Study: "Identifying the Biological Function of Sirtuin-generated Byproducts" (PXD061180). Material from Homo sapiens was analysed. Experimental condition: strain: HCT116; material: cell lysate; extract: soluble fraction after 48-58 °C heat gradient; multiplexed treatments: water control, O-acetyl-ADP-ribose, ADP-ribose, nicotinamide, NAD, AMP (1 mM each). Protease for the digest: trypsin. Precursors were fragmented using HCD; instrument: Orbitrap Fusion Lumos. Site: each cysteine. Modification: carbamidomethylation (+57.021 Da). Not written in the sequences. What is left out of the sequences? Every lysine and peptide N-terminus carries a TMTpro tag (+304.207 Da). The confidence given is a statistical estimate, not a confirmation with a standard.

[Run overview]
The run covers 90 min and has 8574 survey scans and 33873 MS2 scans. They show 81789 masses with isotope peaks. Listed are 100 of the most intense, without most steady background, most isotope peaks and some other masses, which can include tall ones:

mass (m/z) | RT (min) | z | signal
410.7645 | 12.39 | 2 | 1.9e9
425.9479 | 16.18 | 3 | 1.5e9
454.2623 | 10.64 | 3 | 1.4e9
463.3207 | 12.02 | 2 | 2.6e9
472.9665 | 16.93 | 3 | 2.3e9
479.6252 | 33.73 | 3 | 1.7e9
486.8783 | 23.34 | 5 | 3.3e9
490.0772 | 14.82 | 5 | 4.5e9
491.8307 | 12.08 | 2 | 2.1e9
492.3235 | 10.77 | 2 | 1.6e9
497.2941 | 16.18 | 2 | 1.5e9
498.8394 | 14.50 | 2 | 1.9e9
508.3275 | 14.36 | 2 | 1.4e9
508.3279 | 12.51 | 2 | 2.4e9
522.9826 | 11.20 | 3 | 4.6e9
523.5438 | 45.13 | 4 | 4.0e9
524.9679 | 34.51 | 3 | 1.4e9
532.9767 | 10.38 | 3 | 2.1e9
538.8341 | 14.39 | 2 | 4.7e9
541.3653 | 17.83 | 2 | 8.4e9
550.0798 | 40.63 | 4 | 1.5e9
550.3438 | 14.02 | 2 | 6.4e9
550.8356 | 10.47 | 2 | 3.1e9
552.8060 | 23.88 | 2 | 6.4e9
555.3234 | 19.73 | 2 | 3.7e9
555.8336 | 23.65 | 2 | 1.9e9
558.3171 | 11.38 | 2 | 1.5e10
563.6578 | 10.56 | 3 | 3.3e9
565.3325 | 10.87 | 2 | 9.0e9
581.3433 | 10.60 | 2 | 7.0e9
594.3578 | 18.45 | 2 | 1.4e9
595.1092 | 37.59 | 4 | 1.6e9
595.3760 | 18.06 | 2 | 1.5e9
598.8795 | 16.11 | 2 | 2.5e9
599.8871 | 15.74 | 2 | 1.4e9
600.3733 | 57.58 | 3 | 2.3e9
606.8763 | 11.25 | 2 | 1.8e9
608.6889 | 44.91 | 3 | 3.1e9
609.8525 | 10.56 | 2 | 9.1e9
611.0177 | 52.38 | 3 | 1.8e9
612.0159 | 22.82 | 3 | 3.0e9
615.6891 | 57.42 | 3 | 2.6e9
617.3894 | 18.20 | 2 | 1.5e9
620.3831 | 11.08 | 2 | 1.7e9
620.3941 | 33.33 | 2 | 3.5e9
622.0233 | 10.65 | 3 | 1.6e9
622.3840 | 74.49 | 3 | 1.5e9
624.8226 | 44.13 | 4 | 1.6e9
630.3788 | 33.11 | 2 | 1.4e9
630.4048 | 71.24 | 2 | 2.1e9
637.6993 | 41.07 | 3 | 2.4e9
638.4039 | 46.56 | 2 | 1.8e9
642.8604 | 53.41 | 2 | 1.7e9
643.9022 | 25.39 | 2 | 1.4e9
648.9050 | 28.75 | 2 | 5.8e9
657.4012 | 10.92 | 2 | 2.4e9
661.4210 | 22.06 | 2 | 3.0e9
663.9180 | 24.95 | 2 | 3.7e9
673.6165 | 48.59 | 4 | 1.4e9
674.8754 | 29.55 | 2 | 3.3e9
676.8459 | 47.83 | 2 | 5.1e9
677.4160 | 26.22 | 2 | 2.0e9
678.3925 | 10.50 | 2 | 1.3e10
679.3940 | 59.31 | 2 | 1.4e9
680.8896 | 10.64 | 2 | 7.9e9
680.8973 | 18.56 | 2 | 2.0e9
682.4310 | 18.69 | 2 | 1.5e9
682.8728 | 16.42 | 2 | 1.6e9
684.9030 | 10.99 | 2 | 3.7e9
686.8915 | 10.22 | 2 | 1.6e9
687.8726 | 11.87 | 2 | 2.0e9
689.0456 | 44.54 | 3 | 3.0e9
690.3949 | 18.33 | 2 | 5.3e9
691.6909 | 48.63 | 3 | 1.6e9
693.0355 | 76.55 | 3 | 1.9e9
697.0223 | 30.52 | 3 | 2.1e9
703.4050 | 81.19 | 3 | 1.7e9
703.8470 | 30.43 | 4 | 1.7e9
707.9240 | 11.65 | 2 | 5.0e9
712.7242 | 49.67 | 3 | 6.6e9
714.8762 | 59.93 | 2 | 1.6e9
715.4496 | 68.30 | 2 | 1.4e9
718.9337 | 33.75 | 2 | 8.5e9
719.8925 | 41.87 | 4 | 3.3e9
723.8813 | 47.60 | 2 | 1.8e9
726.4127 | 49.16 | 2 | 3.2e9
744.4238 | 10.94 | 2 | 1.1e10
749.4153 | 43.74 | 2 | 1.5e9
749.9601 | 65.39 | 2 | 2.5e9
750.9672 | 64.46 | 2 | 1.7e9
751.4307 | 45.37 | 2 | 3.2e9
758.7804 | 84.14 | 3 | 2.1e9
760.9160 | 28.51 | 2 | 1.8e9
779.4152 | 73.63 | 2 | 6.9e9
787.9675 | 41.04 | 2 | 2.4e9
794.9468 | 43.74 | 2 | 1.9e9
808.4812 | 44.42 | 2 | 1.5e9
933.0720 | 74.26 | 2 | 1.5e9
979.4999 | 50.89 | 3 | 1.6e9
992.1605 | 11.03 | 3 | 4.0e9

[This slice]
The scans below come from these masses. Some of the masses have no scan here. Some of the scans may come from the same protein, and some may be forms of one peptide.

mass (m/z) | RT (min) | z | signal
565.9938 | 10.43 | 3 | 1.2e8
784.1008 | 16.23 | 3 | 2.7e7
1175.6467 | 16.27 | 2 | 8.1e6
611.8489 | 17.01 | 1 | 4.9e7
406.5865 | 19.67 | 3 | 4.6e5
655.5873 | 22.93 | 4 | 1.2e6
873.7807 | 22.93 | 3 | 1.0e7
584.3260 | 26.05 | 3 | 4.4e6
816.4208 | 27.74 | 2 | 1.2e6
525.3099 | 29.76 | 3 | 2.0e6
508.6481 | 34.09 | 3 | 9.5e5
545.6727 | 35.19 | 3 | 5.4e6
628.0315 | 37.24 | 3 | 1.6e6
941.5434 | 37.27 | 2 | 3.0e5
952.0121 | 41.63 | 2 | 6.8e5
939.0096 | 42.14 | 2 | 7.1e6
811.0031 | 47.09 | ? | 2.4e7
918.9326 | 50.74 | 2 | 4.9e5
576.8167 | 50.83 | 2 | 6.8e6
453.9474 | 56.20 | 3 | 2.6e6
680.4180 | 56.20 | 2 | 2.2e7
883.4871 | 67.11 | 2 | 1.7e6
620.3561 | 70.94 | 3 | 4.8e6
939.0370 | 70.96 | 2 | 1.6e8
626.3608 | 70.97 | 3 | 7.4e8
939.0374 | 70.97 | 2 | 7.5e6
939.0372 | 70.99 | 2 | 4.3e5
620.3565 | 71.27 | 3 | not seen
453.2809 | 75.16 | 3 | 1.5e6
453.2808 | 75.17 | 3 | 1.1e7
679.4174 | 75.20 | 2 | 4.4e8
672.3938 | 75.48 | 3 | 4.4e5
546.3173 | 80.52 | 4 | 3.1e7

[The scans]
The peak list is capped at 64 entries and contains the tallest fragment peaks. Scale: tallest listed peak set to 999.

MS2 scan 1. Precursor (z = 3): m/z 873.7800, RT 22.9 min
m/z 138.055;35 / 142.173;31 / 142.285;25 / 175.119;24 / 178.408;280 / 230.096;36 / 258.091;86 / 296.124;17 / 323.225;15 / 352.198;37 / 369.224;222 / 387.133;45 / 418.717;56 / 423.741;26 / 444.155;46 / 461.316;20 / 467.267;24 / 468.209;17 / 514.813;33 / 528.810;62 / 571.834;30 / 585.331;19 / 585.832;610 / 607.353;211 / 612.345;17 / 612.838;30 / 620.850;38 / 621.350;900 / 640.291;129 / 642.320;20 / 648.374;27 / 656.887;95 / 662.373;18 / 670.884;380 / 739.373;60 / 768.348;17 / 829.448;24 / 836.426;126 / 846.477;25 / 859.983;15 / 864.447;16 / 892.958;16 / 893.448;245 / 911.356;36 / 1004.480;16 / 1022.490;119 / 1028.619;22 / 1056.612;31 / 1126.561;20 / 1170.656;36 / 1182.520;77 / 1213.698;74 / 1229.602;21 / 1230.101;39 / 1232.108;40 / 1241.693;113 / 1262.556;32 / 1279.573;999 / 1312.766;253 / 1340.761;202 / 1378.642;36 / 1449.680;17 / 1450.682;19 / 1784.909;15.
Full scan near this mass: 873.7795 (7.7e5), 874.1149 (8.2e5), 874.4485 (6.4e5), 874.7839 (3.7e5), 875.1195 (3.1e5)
Identified fragments: 175.119 is y1 | 369.224 is y3 | 642.320 is y6 | 739.373 is y7 | 836.426 is y8 | 418.717 is y8++ | 893.448 is y9 | 1022.490 is y10 | 1182.520 is y11 | 1279.573 is y12 | 640.291 is y12++ | 1378.642 is y13 | 1449.680 is y14 | 461.316 is b1 | 846.477 is b6 | 423.741 is b6++ | 1056.612 is b8 | 528.810 is b8++ | 1170.656 is b9 | 585.832 is b9++ | 1241.693 is b10 | 621.350 is b10++ | 1340.761 is b11 | 670.884 is b11++ | 352.198 is y3-NH3 | 1004.480 is y10-H2O | 1262.556 is y12-NH3 | 829.448 is b6-NH3 | 612.345 is b10-H2O++ | 612.838 is b10-NH3++ | 662.373 is b11-NH3++ | 1028.619 is a8 | 1213.698 is a10 | 1312.766 is a11 | 230.096 is internal-PC-CO | 258.091 is internal-PC | 387.133 is internal-PCE | 444.155 is internal-PCEG | 468.209 is internal-PPGSE | 1450.682 is y14 iso1
Candidate: RPGGSSPLNAVPCEGPPGSEPPR, 99%
Protein: Protein PRRC2A (PRRC2A, P48634)

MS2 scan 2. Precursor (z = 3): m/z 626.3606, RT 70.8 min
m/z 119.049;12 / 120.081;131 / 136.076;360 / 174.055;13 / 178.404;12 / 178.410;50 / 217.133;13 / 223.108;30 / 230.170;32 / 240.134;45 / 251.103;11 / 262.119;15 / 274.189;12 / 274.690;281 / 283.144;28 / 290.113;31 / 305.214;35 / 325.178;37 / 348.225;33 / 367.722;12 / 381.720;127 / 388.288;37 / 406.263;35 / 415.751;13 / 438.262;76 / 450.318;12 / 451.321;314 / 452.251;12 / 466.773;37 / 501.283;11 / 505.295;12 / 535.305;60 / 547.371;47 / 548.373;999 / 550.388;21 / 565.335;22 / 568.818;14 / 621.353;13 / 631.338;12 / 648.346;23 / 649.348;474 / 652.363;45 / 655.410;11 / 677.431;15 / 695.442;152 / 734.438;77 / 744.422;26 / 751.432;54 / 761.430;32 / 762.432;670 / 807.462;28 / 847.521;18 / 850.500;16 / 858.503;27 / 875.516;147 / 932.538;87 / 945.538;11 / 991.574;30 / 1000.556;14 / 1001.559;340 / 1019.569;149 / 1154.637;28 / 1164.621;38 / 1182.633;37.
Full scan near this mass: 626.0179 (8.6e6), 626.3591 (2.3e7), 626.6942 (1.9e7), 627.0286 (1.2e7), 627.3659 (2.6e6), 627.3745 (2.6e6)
Identified fragments: 451.321 is y1 | 548.373 is y2 | 274.690 is y2++ | 695.442 is y3 | 348.225 is y3++ | 858.503 is y4 | 945.538 is y5 | 406.263 is b1 | 535.305 is b2 | 649.348 is b3 | 762.432 is b4 | 875.516 is b5 | 932.538 is b6 | 1019.569 is b7 | 1182.633 is b8 | 677.431 is y3-H2O | 631.338 is b3-H2O | 744.422 is b4-H2O | 1001.559 is b7-H2O | 1164.621 is b8-H2O | 621.353 is a3 | 734.438 is a4 | 847.521 is a5 | 991.574 is a7 | 1154.637 is a8 | 223.108 is internal-SY-CO | 251.103 is internal-SY | 120.081 is immonium F | 136.076 is immonium Y | 305.214 is intact tag
Candidate: TENLLGSYFPK, 99%
Protein: Proteasome activator complex subunit 1 (PSME1, Q06323)

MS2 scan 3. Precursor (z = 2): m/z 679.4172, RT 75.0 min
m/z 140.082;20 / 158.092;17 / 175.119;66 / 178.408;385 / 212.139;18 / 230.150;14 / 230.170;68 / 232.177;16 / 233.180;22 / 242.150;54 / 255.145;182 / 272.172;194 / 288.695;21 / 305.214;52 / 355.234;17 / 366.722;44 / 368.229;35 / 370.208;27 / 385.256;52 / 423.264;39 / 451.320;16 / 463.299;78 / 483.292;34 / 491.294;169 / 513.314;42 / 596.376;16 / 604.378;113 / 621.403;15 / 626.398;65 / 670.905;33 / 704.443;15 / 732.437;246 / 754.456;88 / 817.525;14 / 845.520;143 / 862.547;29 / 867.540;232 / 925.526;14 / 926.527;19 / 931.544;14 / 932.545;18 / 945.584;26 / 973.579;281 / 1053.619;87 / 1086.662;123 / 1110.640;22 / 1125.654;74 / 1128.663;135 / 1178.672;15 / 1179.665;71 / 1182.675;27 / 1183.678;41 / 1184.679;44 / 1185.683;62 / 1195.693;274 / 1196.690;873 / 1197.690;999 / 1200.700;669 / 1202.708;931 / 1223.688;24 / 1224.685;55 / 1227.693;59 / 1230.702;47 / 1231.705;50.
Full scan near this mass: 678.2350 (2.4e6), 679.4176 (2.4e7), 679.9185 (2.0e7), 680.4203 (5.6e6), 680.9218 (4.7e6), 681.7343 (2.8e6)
Identified fragments: 175.119 is y1 | 272.172 is y2 | 385.256 is y3 | 513.314 is y4 | 626.398 is y5 | 754.456 is y6 | 867.540 is y7 | 491.294 is b1 | 604.378 is b2 | 732.437 is b3 | 845.520 is b4 | 973.579 is b5 | 1086.662 is b6 | 158.092 is y1-NH3 | 255.145 is y2-NH3 | 368.229 is y3-NH3 | 463.299 is a1 | 704.443 is a3 | 817.525 is a4 | 945.584 is a5 | 670.905 is parent-NH3++ | 355.234 is internal-LQL | 370.208 is internal-QLQ | 483.292 is internal-LQLQ | 305.214 is intact tag
Candidate: WLQLQIPR, 99%
Protein: Proteasome activator complex subunit 1 (PSME1, Q06323)

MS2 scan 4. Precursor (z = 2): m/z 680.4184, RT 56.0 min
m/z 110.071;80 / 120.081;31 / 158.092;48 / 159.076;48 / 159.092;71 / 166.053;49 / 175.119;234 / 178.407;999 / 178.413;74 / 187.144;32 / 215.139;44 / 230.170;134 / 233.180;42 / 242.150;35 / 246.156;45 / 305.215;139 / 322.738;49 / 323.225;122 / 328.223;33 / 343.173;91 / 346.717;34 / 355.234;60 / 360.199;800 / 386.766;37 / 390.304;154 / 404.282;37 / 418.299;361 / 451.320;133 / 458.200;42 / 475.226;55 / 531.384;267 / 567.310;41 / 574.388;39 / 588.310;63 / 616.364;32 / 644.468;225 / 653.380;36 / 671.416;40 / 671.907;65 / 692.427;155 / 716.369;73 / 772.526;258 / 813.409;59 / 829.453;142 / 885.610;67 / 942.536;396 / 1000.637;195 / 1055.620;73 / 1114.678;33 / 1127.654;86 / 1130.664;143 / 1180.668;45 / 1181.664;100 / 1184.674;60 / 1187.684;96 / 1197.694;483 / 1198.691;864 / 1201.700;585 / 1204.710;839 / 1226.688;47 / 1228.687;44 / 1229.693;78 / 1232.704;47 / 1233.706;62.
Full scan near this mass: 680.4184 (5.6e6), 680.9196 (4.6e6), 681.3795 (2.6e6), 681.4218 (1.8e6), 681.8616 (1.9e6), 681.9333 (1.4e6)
Identified fragments: 175.119 is y1 | 246.156 is y2 | 360.199 is y3 | 475.226 is y4 | 588.310 is y5 | 716.369 is y6 | 829.453 is y7 | 942.536 is y8 | 418.299 is b1 | 531.384 is b2 | 644.468 is b3 | 772.526 is b4 | 885.610 is b5 | 1000.637 is b6 | 1114.678 is b7 | 158.092 is y1-NH3 | 343.173 is y3-NH3 | 458.200 is y4-NH3 | 390.304 is a1 | 671.416 is parent-H2O++ | 671.907 is parent-NH3++ | 355.234 is internal-LLQ | 305.215 is intact tag
Candidate: ILLQIDNAR, 85%; else LLLQIDNAR, 15%
Protein: Keratin, type I cytoskeletal 10 (KRT10, P13645) (or a close relative), a common contaminant

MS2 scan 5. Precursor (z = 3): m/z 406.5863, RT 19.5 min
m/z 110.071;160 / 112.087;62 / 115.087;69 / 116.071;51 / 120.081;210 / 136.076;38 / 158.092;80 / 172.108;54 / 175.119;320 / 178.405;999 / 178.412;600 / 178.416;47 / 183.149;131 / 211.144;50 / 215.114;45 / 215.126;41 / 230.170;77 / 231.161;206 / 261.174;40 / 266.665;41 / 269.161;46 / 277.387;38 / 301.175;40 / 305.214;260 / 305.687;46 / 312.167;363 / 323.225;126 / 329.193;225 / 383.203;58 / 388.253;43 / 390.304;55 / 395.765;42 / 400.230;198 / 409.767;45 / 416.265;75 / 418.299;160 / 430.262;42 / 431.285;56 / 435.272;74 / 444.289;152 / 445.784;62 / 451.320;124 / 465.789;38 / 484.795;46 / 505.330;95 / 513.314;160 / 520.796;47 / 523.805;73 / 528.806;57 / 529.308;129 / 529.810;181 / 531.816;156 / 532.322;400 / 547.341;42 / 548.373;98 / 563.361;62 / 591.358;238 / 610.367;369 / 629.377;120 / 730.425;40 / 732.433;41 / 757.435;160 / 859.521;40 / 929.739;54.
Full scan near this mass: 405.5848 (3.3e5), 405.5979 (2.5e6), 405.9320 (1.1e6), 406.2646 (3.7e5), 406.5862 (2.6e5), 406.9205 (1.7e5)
Identified fragments: 175.119 is y1 | 329.193 is y3 | 400.230 is y4 | 513.314 is y5 | 610.367 is y6 | 305.687 is y6++ | 757.435 is y7 | 231.161 is b1++ | 409.767 is b4++ | 158.092 is y1-NH3 | 215.114 is y2-NH3 | 312.167 is y3-NH3 | 383.203 is y4-NH3 | 591.358 is b2-NH3 | 112.087 is immonium R-NH3 | 120.081 is immonium F | 305.214 is intact tag
Candidate: RFPLAPGR, 99%
Protein: 2-(3-amino-3-carboxypropyl)histidine synthase subunit 2 (DPH2, Q9BQC3)

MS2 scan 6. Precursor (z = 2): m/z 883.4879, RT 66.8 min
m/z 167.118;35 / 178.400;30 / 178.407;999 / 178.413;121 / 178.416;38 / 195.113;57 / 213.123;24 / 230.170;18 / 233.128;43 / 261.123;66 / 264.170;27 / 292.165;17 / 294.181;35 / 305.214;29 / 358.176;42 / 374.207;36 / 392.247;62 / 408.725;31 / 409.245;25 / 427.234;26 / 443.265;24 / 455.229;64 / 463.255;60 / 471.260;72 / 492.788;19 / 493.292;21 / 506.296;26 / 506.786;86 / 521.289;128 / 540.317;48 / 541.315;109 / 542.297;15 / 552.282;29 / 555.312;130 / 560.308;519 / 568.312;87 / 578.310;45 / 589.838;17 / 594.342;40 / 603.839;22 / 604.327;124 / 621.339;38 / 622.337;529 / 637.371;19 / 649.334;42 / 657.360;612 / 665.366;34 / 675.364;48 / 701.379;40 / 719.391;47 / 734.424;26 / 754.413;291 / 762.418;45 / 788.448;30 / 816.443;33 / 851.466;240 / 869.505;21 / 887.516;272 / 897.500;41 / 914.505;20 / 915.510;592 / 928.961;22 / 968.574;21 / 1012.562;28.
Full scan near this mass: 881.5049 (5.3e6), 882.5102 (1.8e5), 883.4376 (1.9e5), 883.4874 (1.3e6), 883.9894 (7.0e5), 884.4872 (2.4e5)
Identified fragments: 463.255 is y4 | 560.308 is y5 | 657.360 is y6 | 754.413 is y7 | 851.466 is y8 | 392.247 is b1 | 521.289 is b2 | 622.337 is b3 | 719.391 is b4 | 816.443 is b5 | 915.510 is b6 | 1012.562 is b7 | 604.327 is b3-H2O | 701.379 is b4-H2O | 897.500 is b6-H2O | 493.292 is a2 | 594.342 is a3 | 788.448 is a5 | 887.516 is a6 | 167.118 is internal-PP-CO | 195.113 is internal-PP | 233.128 is internal-PY-CO | 261.123 is internal-PY | 292.165 is internal-PPP | 294.181 is internal-PPV | 358.176 is internal-PPY | 374.207 is internal-PYL | 455.229 is internal-PPPY | 471.260 is internal-PPYL | 552.282 is internal-PPPPY | 568.312 is internal-PPPYL | 649.334 is internal-PPPPPY | 665.366 is internal-PPPPYL | 305.214 is intact tag
Candidate: SETPPVPPPPPYLA, 99%
Protein: Protein PRRC2A (PRRC2A, P48634)

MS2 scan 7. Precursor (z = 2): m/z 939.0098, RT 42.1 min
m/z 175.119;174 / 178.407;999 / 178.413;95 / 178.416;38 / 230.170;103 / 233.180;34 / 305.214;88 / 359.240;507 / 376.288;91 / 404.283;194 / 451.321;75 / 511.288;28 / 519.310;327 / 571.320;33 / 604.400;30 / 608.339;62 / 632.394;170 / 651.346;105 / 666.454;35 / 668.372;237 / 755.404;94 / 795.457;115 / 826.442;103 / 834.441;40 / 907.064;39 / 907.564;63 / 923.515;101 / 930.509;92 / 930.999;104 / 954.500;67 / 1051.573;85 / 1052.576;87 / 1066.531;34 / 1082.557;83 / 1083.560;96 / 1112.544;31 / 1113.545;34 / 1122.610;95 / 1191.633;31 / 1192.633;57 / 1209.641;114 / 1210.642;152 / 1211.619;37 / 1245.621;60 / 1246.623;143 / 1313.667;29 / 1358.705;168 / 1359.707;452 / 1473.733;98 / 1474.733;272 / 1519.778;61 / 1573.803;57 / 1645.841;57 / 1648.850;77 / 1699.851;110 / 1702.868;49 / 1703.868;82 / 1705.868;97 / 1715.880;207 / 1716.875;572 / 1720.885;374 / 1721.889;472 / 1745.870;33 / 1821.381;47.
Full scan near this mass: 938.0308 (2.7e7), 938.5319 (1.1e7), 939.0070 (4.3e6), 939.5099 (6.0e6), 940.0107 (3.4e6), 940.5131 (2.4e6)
Identified fragments: 175.119 is y1 | 359.240 is y3 | 571.320 is y5 | 668.372 is y6 | 755.404 is y7 | 826.442 is y8 | 954.500 is y9 | 1082.557 is y10 | 1245.621 is y11 | 1358.705 is y12 | 1473.733 is y13 | 404.283 is b1 | 519.310 is b2 | 632.394 is b3 | 795.457 is b4 | 923.515 is b5 | 1051.573 is b6 | 1122.610 is b7 | 1209.641 is b8 | 651.346 is y6-NH3 | 1191.633 is b8-H2O | 376.288 is a1 | 604.400 is a3 | 305.214 is intact tag | 1052.576 is b6 iso1 | 1083.560 is y10 iso1 | 1210.642 is b8 iso1
Candidate: VDLYQQASPPDALR, 99%
Protein: Protein PRRC2A (PRRC2A, P48634)

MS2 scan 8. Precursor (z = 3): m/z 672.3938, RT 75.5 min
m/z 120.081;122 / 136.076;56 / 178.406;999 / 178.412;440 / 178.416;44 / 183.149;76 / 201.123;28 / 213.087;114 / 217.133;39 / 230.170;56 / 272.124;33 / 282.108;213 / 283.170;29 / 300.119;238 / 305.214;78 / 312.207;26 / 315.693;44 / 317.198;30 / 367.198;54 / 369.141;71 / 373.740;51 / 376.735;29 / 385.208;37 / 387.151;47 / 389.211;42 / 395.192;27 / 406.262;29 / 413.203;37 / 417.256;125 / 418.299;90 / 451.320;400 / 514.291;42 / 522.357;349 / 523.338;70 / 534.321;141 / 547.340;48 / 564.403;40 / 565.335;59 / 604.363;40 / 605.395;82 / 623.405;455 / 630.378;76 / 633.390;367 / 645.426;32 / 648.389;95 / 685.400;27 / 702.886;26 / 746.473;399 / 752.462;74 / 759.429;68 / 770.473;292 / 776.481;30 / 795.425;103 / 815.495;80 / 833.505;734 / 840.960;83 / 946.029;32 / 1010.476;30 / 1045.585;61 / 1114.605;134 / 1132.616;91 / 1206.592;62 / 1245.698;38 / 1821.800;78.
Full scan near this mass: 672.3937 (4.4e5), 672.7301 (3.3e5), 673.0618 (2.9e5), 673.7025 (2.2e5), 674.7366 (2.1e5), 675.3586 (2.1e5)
Identified fragments: 451.320 is y1 | 522.357 is y2 | 623.405 is y3 | 312.207 is y3++ | 770.473 is y4 | 406.262 is b1 | 534.321 is b2 | 633.390 is b3 | 746.473 is b4 | 833.505 is b5 | 1045.585 is b7 | 1132.616 is b8 | 1245.698 is b9 | 752.462 is y4-H2O | 376.735 is y4-H2O++ | 815.495 is b5-H2O | 1114.605 is b8-H2O | 605.395 is a3 | 201.123 is internal-LS | 213.087 is internal-PD | 282.108 is internal-SPD-H2O | 300.119 is internal-SPD | 387.151 is internal-SPDS | 413.203 is internal-LSPD | 120.081 is immonium F | 305.214 is intact tag
Candidate: TQVLSPDSLFTAK, 99%
Protein: Afadin (AFDN, P55196)

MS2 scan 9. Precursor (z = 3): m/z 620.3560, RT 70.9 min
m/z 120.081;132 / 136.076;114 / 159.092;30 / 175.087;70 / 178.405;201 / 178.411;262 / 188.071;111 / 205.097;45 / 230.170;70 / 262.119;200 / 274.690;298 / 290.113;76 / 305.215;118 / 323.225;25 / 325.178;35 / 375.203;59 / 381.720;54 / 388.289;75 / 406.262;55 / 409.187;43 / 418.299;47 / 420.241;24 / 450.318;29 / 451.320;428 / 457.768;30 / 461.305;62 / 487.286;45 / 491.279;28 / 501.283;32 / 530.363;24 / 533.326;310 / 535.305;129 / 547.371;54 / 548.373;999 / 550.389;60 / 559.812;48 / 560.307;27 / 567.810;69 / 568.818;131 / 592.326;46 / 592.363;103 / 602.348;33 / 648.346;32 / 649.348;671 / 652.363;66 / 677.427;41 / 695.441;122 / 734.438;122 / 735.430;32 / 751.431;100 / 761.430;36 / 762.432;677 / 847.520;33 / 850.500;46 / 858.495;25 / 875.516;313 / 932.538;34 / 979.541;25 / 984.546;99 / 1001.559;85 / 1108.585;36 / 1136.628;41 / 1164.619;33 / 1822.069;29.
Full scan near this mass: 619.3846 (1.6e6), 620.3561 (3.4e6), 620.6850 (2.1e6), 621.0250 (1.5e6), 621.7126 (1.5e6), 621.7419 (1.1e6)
Compared with scan 2, this peptide measures about 18.01 Da lighter. Shared peaks include scan 2's b3, b4, b5, b6, y1, y2, y2++ and y3. Shifted by that mass: that scan's b7 to 1001.559, b8 to 1164.619.
Identified fragments: 451.320 is y1 | 548.373 is y2 | 274.690 is y2++ | 695.441 is y3 | 984.546 is y6 | 406.262 is b1 | 535.305 is b2 | 649.348 is b3 | 762.432 is b4 | 875.516 is b5 | 932.538 is b6 | 1001.559 is b7 | 1164.619 is b8 | 530.363 is y2-H2O | 677.427 is y3-H2O | 734.438 is a4 | 847.520 is a5 | 1136.628 is a8 | 290.113 is internal-GS[Dehydrated]Y | 120.081 is immonium F | 136.076 is immonium Y | 305.215 is intact tag
Candidate: TENLLGS[Dehydrated]YFPK, 90%
Protein: Proteasome activator complex subunit 1 (PSME1, Q06323)

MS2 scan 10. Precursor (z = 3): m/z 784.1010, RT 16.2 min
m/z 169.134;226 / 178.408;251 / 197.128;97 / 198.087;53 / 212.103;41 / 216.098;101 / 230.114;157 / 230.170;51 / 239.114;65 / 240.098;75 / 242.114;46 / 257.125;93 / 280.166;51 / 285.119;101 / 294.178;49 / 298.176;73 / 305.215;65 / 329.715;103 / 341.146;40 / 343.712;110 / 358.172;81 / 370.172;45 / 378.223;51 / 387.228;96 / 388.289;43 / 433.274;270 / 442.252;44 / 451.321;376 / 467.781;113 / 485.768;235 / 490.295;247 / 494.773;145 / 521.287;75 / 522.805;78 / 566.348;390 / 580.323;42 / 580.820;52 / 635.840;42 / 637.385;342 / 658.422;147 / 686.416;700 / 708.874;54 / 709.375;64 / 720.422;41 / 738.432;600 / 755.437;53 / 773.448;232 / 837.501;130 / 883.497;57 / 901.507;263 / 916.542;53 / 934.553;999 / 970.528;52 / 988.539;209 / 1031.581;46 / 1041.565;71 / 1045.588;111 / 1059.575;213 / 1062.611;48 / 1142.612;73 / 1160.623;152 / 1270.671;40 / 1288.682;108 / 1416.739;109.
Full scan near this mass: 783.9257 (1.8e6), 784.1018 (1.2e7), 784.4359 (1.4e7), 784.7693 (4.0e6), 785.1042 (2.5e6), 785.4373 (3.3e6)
Identified fragments: 451.321 is y1 | 566.348 is y2 | 637.385 is y3 | 738.432 is y4 | 837.501 is y5 | 934.553 is y6 | 467.781 is y6++ | 1062.611 is y7 | 433.274 is b1 | 490.295 is b2 | 686.416 is b4 | 773.448 is b5 | 901.507 is b6 | 988.539 is b7 | 1059.575 is b8 | 1160.623 is b9 | 1288.682 is b10 | 1416.739 is b11 | 720.422 is y4-H2O | 916.542 is y6-H2O | 1045.588 is y7-NH3 | 522.805 is y7-H2O++ | 755.437 is b5-H2O | 883.497 is b6-H2O | 970.528 is b7-H2O | 1041.565 is b8-H2O | 1142.612 is b9-H2O | 1270.671 is b10-H2O | 658.422 is a4 | 1031.581 is a8 | 169.134 is internal-PV-CO | 197.128 is internal-PV | 198.087 is internal-SQ-H2O | 212.103 is internal-TQ-H2O | 216.098 is internal-SQ | 230.114 is internal-TQ | 257.125 is internal-QQ | 280.166 is internal-PVT-H2O | 298.176 is internal-PVT | 358.172 is internal-TQQ | 305.215 is intact tag
Candidate: QGPVSQSATQQPVTADK, 99%
Protein: WW domain-containing adapter protein with coiled-coil (WAC, Q9BTA9)

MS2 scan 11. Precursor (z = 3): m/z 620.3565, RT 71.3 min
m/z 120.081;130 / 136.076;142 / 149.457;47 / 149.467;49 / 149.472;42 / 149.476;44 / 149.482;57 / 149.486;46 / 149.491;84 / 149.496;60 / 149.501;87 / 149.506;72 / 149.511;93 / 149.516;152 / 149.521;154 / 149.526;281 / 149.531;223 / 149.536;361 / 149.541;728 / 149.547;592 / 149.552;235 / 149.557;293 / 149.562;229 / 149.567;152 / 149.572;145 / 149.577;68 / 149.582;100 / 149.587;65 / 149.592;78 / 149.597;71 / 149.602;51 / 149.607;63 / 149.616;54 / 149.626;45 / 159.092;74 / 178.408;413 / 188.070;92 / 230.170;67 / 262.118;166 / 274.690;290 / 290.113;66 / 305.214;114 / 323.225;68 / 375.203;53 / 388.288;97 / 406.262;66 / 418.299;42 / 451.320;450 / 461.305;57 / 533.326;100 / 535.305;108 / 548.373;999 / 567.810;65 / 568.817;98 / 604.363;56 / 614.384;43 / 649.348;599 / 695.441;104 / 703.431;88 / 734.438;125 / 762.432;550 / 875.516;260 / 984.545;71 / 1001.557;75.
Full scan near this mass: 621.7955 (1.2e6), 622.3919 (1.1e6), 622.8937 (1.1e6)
Same precursor as scan 9 and at about the same time. Shared peaks include scan 9's b4, b5, b7, y1, y2, y2++, y3 and y6.
Identified fragments: 451.320 is y1 | 548.373 is y2 | 274.690 is y2++ | 695.441 is y3 | 984.545 is y6 | 406.262 is b1 | 535.305 is b2 | 649.348 is b3 | 762.432 is b4 | 875.516 is b5 | 1001.557 is b7 | 734.438 is a4 | 290.113 is internal-GS[Dehydrated]Y | 120.081 is immonium F | 136.076 is immonium Y | 305.214 is intact tag
Candidate: TENLLGS[Dehydrated]YFPK, 85%
Protein: Proteasome activator complex subunit 1 (PSME1, Q06323)

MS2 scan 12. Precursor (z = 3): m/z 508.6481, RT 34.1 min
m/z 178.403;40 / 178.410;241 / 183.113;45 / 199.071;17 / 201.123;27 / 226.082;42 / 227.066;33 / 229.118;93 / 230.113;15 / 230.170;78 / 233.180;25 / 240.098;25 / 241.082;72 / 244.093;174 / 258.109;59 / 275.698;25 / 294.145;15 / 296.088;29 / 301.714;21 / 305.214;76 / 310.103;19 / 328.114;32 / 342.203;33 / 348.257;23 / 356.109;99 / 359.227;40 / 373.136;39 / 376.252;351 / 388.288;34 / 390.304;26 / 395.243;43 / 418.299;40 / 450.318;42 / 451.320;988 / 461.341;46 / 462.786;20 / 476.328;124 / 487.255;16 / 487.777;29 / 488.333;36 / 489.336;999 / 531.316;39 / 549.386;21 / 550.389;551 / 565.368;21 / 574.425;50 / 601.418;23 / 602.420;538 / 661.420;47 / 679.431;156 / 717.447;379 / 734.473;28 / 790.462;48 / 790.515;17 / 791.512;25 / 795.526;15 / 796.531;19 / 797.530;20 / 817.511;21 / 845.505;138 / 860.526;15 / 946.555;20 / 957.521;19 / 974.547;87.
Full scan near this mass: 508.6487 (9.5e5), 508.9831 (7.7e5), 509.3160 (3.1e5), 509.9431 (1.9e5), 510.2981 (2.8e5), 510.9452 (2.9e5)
Identified fragments: 451.320 is y1 | 550.389 is y2 | 275.698 is y2++ | 679.431 is y3 | 376.252 is b1 | 489.336 is b2 | 602.420 is b3 | 717.447 is b4 | 845.505 is b5 | 974.547 is b6 | 661.420 is y3-H2O | 790.462 is y4-NH3 | 395.243 is y4-H2O++ | 957.521 is b6-NH3 | 348.257 is a1 | 461.341 is a2 | 574.425 is a3 | 817.511 is a5 | 946.555 is a6 | 201.123 is internal-ID-CO | 229.118 is internal-ID | 230.113 is internal-QE-CO | 240.098 is internal-QE-H2O | 244.093 is internal-DQ | 258.109 is internal-QE | 342.203 is internal-LID | 373.136 is internal-DQE | 305.214 is intact tag
Candidate: ALIDQEVK, 99%
Protein: Acyl-protein thioesterase 1 (LYPLA1, O75608)

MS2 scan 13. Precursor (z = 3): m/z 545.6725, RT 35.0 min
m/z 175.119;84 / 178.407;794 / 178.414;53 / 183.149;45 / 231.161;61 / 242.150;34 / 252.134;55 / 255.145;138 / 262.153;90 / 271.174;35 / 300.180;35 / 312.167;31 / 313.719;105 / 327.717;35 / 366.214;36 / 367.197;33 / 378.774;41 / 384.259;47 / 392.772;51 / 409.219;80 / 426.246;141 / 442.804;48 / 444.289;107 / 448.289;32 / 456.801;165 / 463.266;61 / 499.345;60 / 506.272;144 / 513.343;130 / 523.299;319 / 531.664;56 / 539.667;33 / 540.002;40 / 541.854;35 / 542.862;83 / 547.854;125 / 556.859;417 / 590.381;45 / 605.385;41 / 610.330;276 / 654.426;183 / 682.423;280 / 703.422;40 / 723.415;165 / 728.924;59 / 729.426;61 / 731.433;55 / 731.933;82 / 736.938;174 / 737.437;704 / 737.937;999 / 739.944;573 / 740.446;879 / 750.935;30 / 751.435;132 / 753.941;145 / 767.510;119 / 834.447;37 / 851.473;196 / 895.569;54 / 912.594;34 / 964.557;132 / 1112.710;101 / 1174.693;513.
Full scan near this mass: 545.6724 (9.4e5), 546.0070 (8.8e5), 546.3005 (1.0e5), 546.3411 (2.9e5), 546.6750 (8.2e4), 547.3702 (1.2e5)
Identified fragments: 175.119 is y1 | 426.246 is y4 | 523.299 is y5 | 262.153 is y5++ | 610.330 is y6 | 723.415 is y7 | 851.473 is y8 | 964.557 is y9 | 1174.693 is y11 | 231.161 is b1++ | 392.772 is b4++ | 912.594 is b5 | 456.801 is b5++ | 513.343 is b6++ | 1112.710 is b7 | 556.859 is b7++ | 605.385 is b8++ | 682.423 is b10++ | 255.145 is y2-NH3 | 312.167 is y3-NH3 | 409.219 is y4-NH3 | 506.272 is y5-NH3 | 834.447 is y8-NH3 | 271.174 is b2-NH3++ | 654.426 is b3-NH3 | 327.717 is b3-NH3++ | 767.510 is b4-NH3 | 384.259 is b4-NH3++ | 895.569 is b5-NH3 | 448.289 is b5-NH3++ | 547.854 is b7-H2O++ | 539.667 is parent-H2O+++ | 540.002 is parent-NH3+++ | 242.150 is internal-LQ | 252.134 is internal-PPG
Candidate: RPILQLSPPGPR, 99%
Protein: Formin-binding protein 4 (FNBP4, Q8N3X1)

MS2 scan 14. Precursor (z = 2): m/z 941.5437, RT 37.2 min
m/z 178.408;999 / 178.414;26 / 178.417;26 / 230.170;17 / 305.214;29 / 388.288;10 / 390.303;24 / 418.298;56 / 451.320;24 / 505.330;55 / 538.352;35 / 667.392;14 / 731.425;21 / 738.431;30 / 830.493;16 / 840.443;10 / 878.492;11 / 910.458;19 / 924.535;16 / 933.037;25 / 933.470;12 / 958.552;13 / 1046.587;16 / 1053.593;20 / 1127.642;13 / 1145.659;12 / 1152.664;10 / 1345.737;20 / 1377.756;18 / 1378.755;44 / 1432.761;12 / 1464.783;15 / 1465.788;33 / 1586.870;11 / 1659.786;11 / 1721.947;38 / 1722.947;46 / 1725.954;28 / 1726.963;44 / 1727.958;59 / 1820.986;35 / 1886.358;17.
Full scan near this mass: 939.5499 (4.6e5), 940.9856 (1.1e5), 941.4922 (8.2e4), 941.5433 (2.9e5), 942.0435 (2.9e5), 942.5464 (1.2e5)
Identified fragments: 451.320 is y1 | 538.352 is y2 | 667.392 is y3 | 738.431 is y4 | 924.535 is y6 | 1377.756 is y10 | 1464.783 is y11 | 418.298 is b1 | 505.330 is b2 | 731.425 is b4 | 830.493 is b5 | 958.552 is b6 | 390.303 is a1 | 933.037 is parent-NH3++ | 305.214 is intact tag
Candidate: LSPEVQSVAESK, 99%
Protein: Rho GTPase-activating protein 21 (ARHGAP21, Q5T5U3)

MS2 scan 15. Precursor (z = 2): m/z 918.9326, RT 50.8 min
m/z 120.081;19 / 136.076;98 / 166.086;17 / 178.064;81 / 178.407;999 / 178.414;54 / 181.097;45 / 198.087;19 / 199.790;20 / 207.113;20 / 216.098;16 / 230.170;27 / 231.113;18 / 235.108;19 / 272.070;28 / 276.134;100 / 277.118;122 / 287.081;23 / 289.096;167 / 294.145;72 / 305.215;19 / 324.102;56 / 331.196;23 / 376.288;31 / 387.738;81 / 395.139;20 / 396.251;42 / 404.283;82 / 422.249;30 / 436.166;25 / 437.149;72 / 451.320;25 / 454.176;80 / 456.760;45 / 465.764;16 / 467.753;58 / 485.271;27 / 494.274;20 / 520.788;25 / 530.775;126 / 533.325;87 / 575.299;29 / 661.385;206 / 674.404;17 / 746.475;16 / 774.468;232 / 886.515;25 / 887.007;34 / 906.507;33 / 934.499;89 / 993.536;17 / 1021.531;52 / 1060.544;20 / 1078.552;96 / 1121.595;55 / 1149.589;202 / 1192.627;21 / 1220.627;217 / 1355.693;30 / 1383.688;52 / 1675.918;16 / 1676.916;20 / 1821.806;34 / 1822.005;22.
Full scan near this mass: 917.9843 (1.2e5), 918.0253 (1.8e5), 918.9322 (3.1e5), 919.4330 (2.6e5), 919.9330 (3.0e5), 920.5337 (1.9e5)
Identified fragments: 166.086 is y1 | 294.145 is y2 | 454.176 is y3 | 404.283 is b1 | 533.325 is b2 | 661.385 is b3 | 774.468 is b4 | 934.499 is b5 | 1021.531 is b6 | 1078.552 is b7 | 1149.589 is b8 | 1220.627 is b9 | 1383.688 is b10 | 276.134 is y2-H2O | 277.118 is y2-NH3 | 436.166 is y3-H2O | 437.149 is y3-NH3 | 1060.544 is b7-H2O | 376.288 is a1 | 746.475 is a4 | 906.507 is a5 | 993.536 is a6 | 1121.595 is a8 | 1192.627 is a9 | 1355.693 is a10 | 198.087 is internal-SGA-H2O | 207.113 is internal-AY-CO | 216.098 is internal-SGA | 235.108 is internal-AY | 289.096 is internal-CQ | 324.102 is internal-YC | 395.139 is internal-AYC | 120.081 is immonium F | 136.076 is immonium Y | 305.215 is intact tag
Candidate: VEQLCSGAAYCQF, 99%
Protein: Microtubule-associated protein RP/EB family member 2 (MAPRE2, Q15555)

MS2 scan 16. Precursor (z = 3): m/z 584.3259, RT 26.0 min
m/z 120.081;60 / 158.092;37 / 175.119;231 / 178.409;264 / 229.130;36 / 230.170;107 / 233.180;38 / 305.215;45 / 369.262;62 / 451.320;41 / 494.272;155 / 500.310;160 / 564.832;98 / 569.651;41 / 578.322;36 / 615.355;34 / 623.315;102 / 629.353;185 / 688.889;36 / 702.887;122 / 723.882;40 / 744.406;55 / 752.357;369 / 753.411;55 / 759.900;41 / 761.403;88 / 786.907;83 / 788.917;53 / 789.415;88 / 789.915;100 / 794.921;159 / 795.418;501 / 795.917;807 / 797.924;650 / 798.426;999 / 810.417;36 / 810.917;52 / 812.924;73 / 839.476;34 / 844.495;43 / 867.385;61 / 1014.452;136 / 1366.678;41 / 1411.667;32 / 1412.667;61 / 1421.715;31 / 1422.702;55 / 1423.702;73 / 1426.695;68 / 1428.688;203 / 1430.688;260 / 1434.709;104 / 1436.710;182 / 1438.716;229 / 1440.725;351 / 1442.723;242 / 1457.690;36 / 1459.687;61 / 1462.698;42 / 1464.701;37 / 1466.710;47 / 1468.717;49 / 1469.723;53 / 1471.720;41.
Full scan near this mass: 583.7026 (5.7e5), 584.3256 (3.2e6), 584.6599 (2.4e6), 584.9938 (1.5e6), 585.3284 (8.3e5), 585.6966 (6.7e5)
Identified fragments: 175.119 is y1 | 494.272 is y4 | 623.315 is y5 | 752.357 is y6 | 867.385 is y7 | 1014.452 is y8 | 369.262 is b1++ | 500.310 is b3++ | 564.832 is b4++ | 629.353 is b5++ | 702.887 is b6++ | 753.411 is b7++ | 158.092 is y1-NH3 | 229.130 is y2-NH3 | 744.406 is b7-H2O++ | 578.322 is parent-H2O+++ | 120.081 is immonium F | 305.215 is intact tag
Candidate: KFDEEFTAR, 99%
Protein: Protein diaphanous homolog 2 (DIAPH2, O60879)

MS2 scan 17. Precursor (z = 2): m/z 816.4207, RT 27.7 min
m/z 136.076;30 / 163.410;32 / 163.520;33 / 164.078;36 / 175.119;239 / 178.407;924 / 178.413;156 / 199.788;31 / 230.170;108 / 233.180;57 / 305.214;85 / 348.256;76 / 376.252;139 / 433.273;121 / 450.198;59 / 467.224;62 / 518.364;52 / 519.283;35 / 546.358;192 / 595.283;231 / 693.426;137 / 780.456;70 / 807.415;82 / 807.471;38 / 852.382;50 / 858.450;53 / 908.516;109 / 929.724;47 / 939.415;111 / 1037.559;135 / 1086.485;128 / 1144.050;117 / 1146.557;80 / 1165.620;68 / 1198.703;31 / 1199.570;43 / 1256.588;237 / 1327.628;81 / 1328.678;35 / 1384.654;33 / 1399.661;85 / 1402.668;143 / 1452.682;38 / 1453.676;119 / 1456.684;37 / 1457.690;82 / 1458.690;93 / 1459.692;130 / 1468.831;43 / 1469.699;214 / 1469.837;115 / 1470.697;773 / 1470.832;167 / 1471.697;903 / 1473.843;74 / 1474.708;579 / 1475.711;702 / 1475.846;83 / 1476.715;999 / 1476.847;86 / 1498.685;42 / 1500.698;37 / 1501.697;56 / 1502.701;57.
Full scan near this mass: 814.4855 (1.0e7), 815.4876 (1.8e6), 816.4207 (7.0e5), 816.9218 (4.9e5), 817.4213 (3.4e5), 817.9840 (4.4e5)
Identified fragments: 175.119 is y1 | 467.224 is y3 | 595.283 is y4 | 852.382 is y6 | 939.415 is y7 | 1086.485 is y8 | 1199.570 is y9 | 1256.588 is y10 | 376.252 is b1 | 433.273 is b2 | 546.358 is b3 | 693.426 is b4 | 780.456 is b5 | 908.516 is b6 | 1037.559 is b7 | 1165.620 is b8 | 1328.678 is b9 | 450.198 is y3-NH3 | 348.256 is a1 | 518.364 is a3 | 807.415 is parent-H2O++ | 136.076 is immonium Y | 305.214 is intact tag
Candidate: AGLFSQEQYER, 99%
Protein: Transmembrane protein 40 (TMEM40, Q8WWA1)

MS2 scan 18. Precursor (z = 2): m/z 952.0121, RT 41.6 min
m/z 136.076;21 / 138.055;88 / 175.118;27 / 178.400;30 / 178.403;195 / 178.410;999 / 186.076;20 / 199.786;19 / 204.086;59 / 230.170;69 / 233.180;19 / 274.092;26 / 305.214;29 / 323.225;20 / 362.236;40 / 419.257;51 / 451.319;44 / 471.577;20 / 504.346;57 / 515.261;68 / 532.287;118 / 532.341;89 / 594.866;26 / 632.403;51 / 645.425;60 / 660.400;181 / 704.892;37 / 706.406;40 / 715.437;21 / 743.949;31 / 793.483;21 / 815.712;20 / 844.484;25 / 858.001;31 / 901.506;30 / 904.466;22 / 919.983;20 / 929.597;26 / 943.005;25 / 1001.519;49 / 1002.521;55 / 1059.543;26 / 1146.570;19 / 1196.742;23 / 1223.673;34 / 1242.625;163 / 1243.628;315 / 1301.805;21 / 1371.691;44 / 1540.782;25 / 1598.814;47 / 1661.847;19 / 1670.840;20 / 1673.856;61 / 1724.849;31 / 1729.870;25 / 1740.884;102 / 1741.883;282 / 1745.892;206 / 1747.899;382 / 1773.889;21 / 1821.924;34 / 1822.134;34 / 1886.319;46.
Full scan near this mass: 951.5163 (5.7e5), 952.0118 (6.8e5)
Identified fragments: 175.118 is y1 | 532.287 is y4 | 904.466 is y7 | 1001.519 is y8 | 1242.625 is y11 | 1540.782 is y14 | 362.236 is b1 | 419.257 is b2 | 532.341 is b3 | 660.400 is b4 | 844.484 is b6 | 901.506 is b7 | 1223.673 is b10 | 515.261 is y4-NH3 | 504.346 is a3 | 632.403 is a4 | 943.005 is parent-NH3++ | 136.076 is immonium Y | 305.214 is intact tag | 1002.521 is y8 iso1 | 1243.628 is y11 iso1
Candidate: GGLQPSGPPQFPPYR isolated at M+1, 99%
Protein: Protein PRRC2A (PRRC2A, P48634)

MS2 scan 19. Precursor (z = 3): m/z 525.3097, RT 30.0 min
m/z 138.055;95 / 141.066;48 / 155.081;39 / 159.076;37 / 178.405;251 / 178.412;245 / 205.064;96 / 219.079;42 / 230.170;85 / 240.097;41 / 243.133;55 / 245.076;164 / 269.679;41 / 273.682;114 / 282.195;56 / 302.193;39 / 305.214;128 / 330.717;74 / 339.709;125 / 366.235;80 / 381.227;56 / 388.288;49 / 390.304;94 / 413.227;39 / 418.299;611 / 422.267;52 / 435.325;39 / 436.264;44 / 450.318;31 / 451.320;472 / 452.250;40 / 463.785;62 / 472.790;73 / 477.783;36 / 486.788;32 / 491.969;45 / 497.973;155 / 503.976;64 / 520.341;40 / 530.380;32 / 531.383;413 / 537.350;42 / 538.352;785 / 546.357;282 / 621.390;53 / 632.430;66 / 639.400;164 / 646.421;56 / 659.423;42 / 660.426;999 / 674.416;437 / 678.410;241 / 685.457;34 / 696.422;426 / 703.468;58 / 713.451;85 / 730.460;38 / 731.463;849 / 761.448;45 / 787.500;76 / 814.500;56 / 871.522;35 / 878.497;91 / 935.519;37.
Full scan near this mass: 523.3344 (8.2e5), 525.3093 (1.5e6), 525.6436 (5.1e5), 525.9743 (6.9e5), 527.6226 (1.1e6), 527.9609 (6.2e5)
Identified fragments: 451.320 is y1 | 538.352 is y2 | 269.679 is y2++ | 639.400 is y3 | 696.422 is y4 | 418.299 is b1 | 531.383 is b2 | 660.426 is b3 | 731.463 is b4 | 878.497 is b5 | 935.519 is b6 | 520.341 is y2-H2O | 621.390 is y3-H2O | 678.410 is y4-H2O | 339.709 is y4-H2O++ | 413.227 is y5-H2O++ | 713.451 is b4-H2O | 814.500 is b5-CH4SO | 871.522 is b6-CH4SO | 390.304 is a1 | 632.430 is a3 | 703.468 is a4 | 503.976 is parent-CH4SO+++ | 141.066 is internal-GT-H2O | 159.076 is internal-GT | 205.064 is internal-M[Oxidation]G | 219.079 is internal-AM[Oxidation] | 243.133 is internal-LE | 305.214 is intact tag
Candidate: LLEAM[Oxidation]GTSK, 99%
Protein: Protein FAM32A (FAM32A, Q9Y421)

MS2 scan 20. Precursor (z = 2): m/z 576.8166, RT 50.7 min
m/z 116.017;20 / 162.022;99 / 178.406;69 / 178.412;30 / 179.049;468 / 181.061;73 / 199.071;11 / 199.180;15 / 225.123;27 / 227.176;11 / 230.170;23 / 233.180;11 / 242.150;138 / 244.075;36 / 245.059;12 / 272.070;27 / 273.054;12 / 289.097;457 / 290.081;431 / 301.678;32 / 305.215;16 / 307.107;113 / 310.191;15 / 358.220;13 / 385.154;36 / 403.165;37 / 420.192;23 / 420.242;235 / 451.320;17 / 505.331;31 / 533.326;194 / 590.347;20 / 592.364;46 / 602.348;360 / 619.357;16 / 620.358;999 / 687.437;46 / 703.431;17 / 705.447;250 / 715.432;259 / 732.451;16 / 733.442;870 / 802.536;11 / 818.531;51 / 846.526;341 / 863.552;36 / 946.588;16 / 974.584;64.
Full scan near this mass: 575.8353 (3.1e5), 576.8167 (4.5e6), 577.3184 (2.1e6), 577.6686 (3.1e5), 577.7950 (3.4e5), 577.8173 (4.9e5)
Identified fragments: 179.049 is y1 | 307.107 is y2 | 420.192 is y3 | 420.242 is b1 | 533.326 is b2 | 620.358 is b3 | 733.442 is b4 | 846.526 is b5 | 974.584 is b6 | 289.097 is y2-H2O | 290.081 is y2-NH3 | 403.165 is y3-NH3 | 602.348 is b3-H2O | 715.432 is b4-H2O | 505.331 is a2 | 592.364 is a3 | 705.447 is a4 | 818.531 is a5 | 946.588 is a6 | 199.180 is internal-IL-CO | 227.176 is internal-IL | 242.150 is internal-LQ | 305.215 is intact tag
Candidate: DISILQC, 99%
Protein: Acyl-protein thioesterase 1 (LYPLA1, O75608)

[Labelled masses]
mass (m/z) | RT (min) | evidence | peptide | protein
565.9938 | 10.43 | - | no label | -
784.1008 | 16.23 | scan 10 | QGPVSQSATQQPVTADK | WAC
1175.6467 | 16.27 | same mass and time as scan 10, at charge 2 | QGPVSQSATQQPVTADK | WAC
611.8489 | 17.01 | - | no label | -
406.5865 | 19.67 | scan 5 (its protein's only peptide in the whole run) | RFPLAPGR | DPH2 (rests on one peptide)
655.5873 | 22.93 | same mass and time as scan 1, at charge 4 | RPGGSSPLNAVPCEGPPGSEPPR | PRRC2A
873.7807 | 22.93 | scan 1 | RPGGSSPLNAVPCEGPPGSEPPR | PRRC2A
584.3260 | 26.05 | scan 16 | KFDEEFTAR | DIAPH2
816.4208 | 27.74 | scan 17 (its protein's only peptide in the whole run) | AGLFSQEQYER | TMEM40 (rests on one peptide)
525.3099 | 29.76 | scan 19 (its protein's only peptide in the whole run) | LLEAM[Oxidation]GTSK | FAM32A (rests on one peptide)
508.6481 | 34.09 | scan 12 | ALIDQEVK | LYPLA1
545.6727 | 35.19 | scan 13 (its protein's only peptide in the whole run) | RPILQLSPPGPR | FNBP4 (rests on one peptide)
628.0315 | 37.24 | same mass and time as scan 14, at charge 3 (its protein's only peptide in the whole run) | LSPEVQSVAESK | ARHGAP21 (rests on one peptide)
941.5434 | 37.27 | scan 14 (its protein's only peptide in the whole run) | LSPEVQSVAESK | ARHGAP21 (rests on one peptide)
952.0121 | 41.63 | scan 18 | GGLQPSGPPQFPPYR isolated at M+1 | PRRC2A
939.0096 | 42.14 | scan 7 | VDLYQQASPPDALR | PRRC2A
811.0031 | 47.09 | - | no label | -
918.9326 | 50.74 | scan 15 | VEQLCSGAAYCQF | MAPRE2
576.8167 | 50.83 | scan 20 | DISILQC | LYPLA1
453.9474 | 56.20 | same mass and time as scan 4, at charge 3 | ILLQIDNAR | KRT10 (or a close relative), a contaminant
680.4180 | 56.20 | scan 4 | ILLQIDNAR | KRT10 (or a close relative), a contaminant
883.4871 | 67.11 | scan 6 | SETPPVPPPPPYLA | PRRC2A
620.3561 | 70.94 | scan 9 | TENLLGS[Dehydrated]YFPK | PSME1
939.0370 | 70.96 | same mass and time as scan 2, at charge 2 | TENLLGSYFPK | PSME1
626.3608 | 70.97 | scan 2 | TENLLGSYFPK | PSME1
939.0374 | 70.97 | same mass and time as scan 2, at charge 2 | TENLLGSYFPK | PSME1
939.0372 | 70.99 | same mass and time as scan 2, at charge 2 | TENLLGSYFPK | PSME1
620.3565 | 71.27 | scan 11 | TENLLGS[Dehydrated]YFPK | PSME1
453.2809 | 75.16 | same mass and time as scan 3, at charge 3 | WLQLQIPR | PSME1
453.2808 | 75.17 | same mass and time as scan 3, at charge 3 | WLQLQIPR | PSME1
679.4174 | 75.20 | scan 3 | WLQLQIPR | PSME1
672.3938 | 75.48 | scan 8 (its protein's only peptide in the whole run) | TQVLSPDSLFTAK | AFDN (rests on one peptide)
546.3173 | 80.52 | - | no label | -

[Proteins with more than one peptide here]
- Scans 1, 6, 7 and 18: 4 peptides of Protein PRRC2A (PRRC2A, P48634). These scans cover residues 233-247, 823-836, 1686-1708 and 2106-2119 of its 2157 residues.
- Scans 2, 3, 9 and 11: 2 peptides of Proteasome activator complex subunit 1 (PSME1, Q06323). These scans cover residues 25-35 and 134-141 of its 249 residues.
- Scans 12 and 20: 2 peptides of Acyl-protein thioesterase 1 (LYPLA1, O75608). These scans cover residues 98-105 and 163-169 of its 230 residues.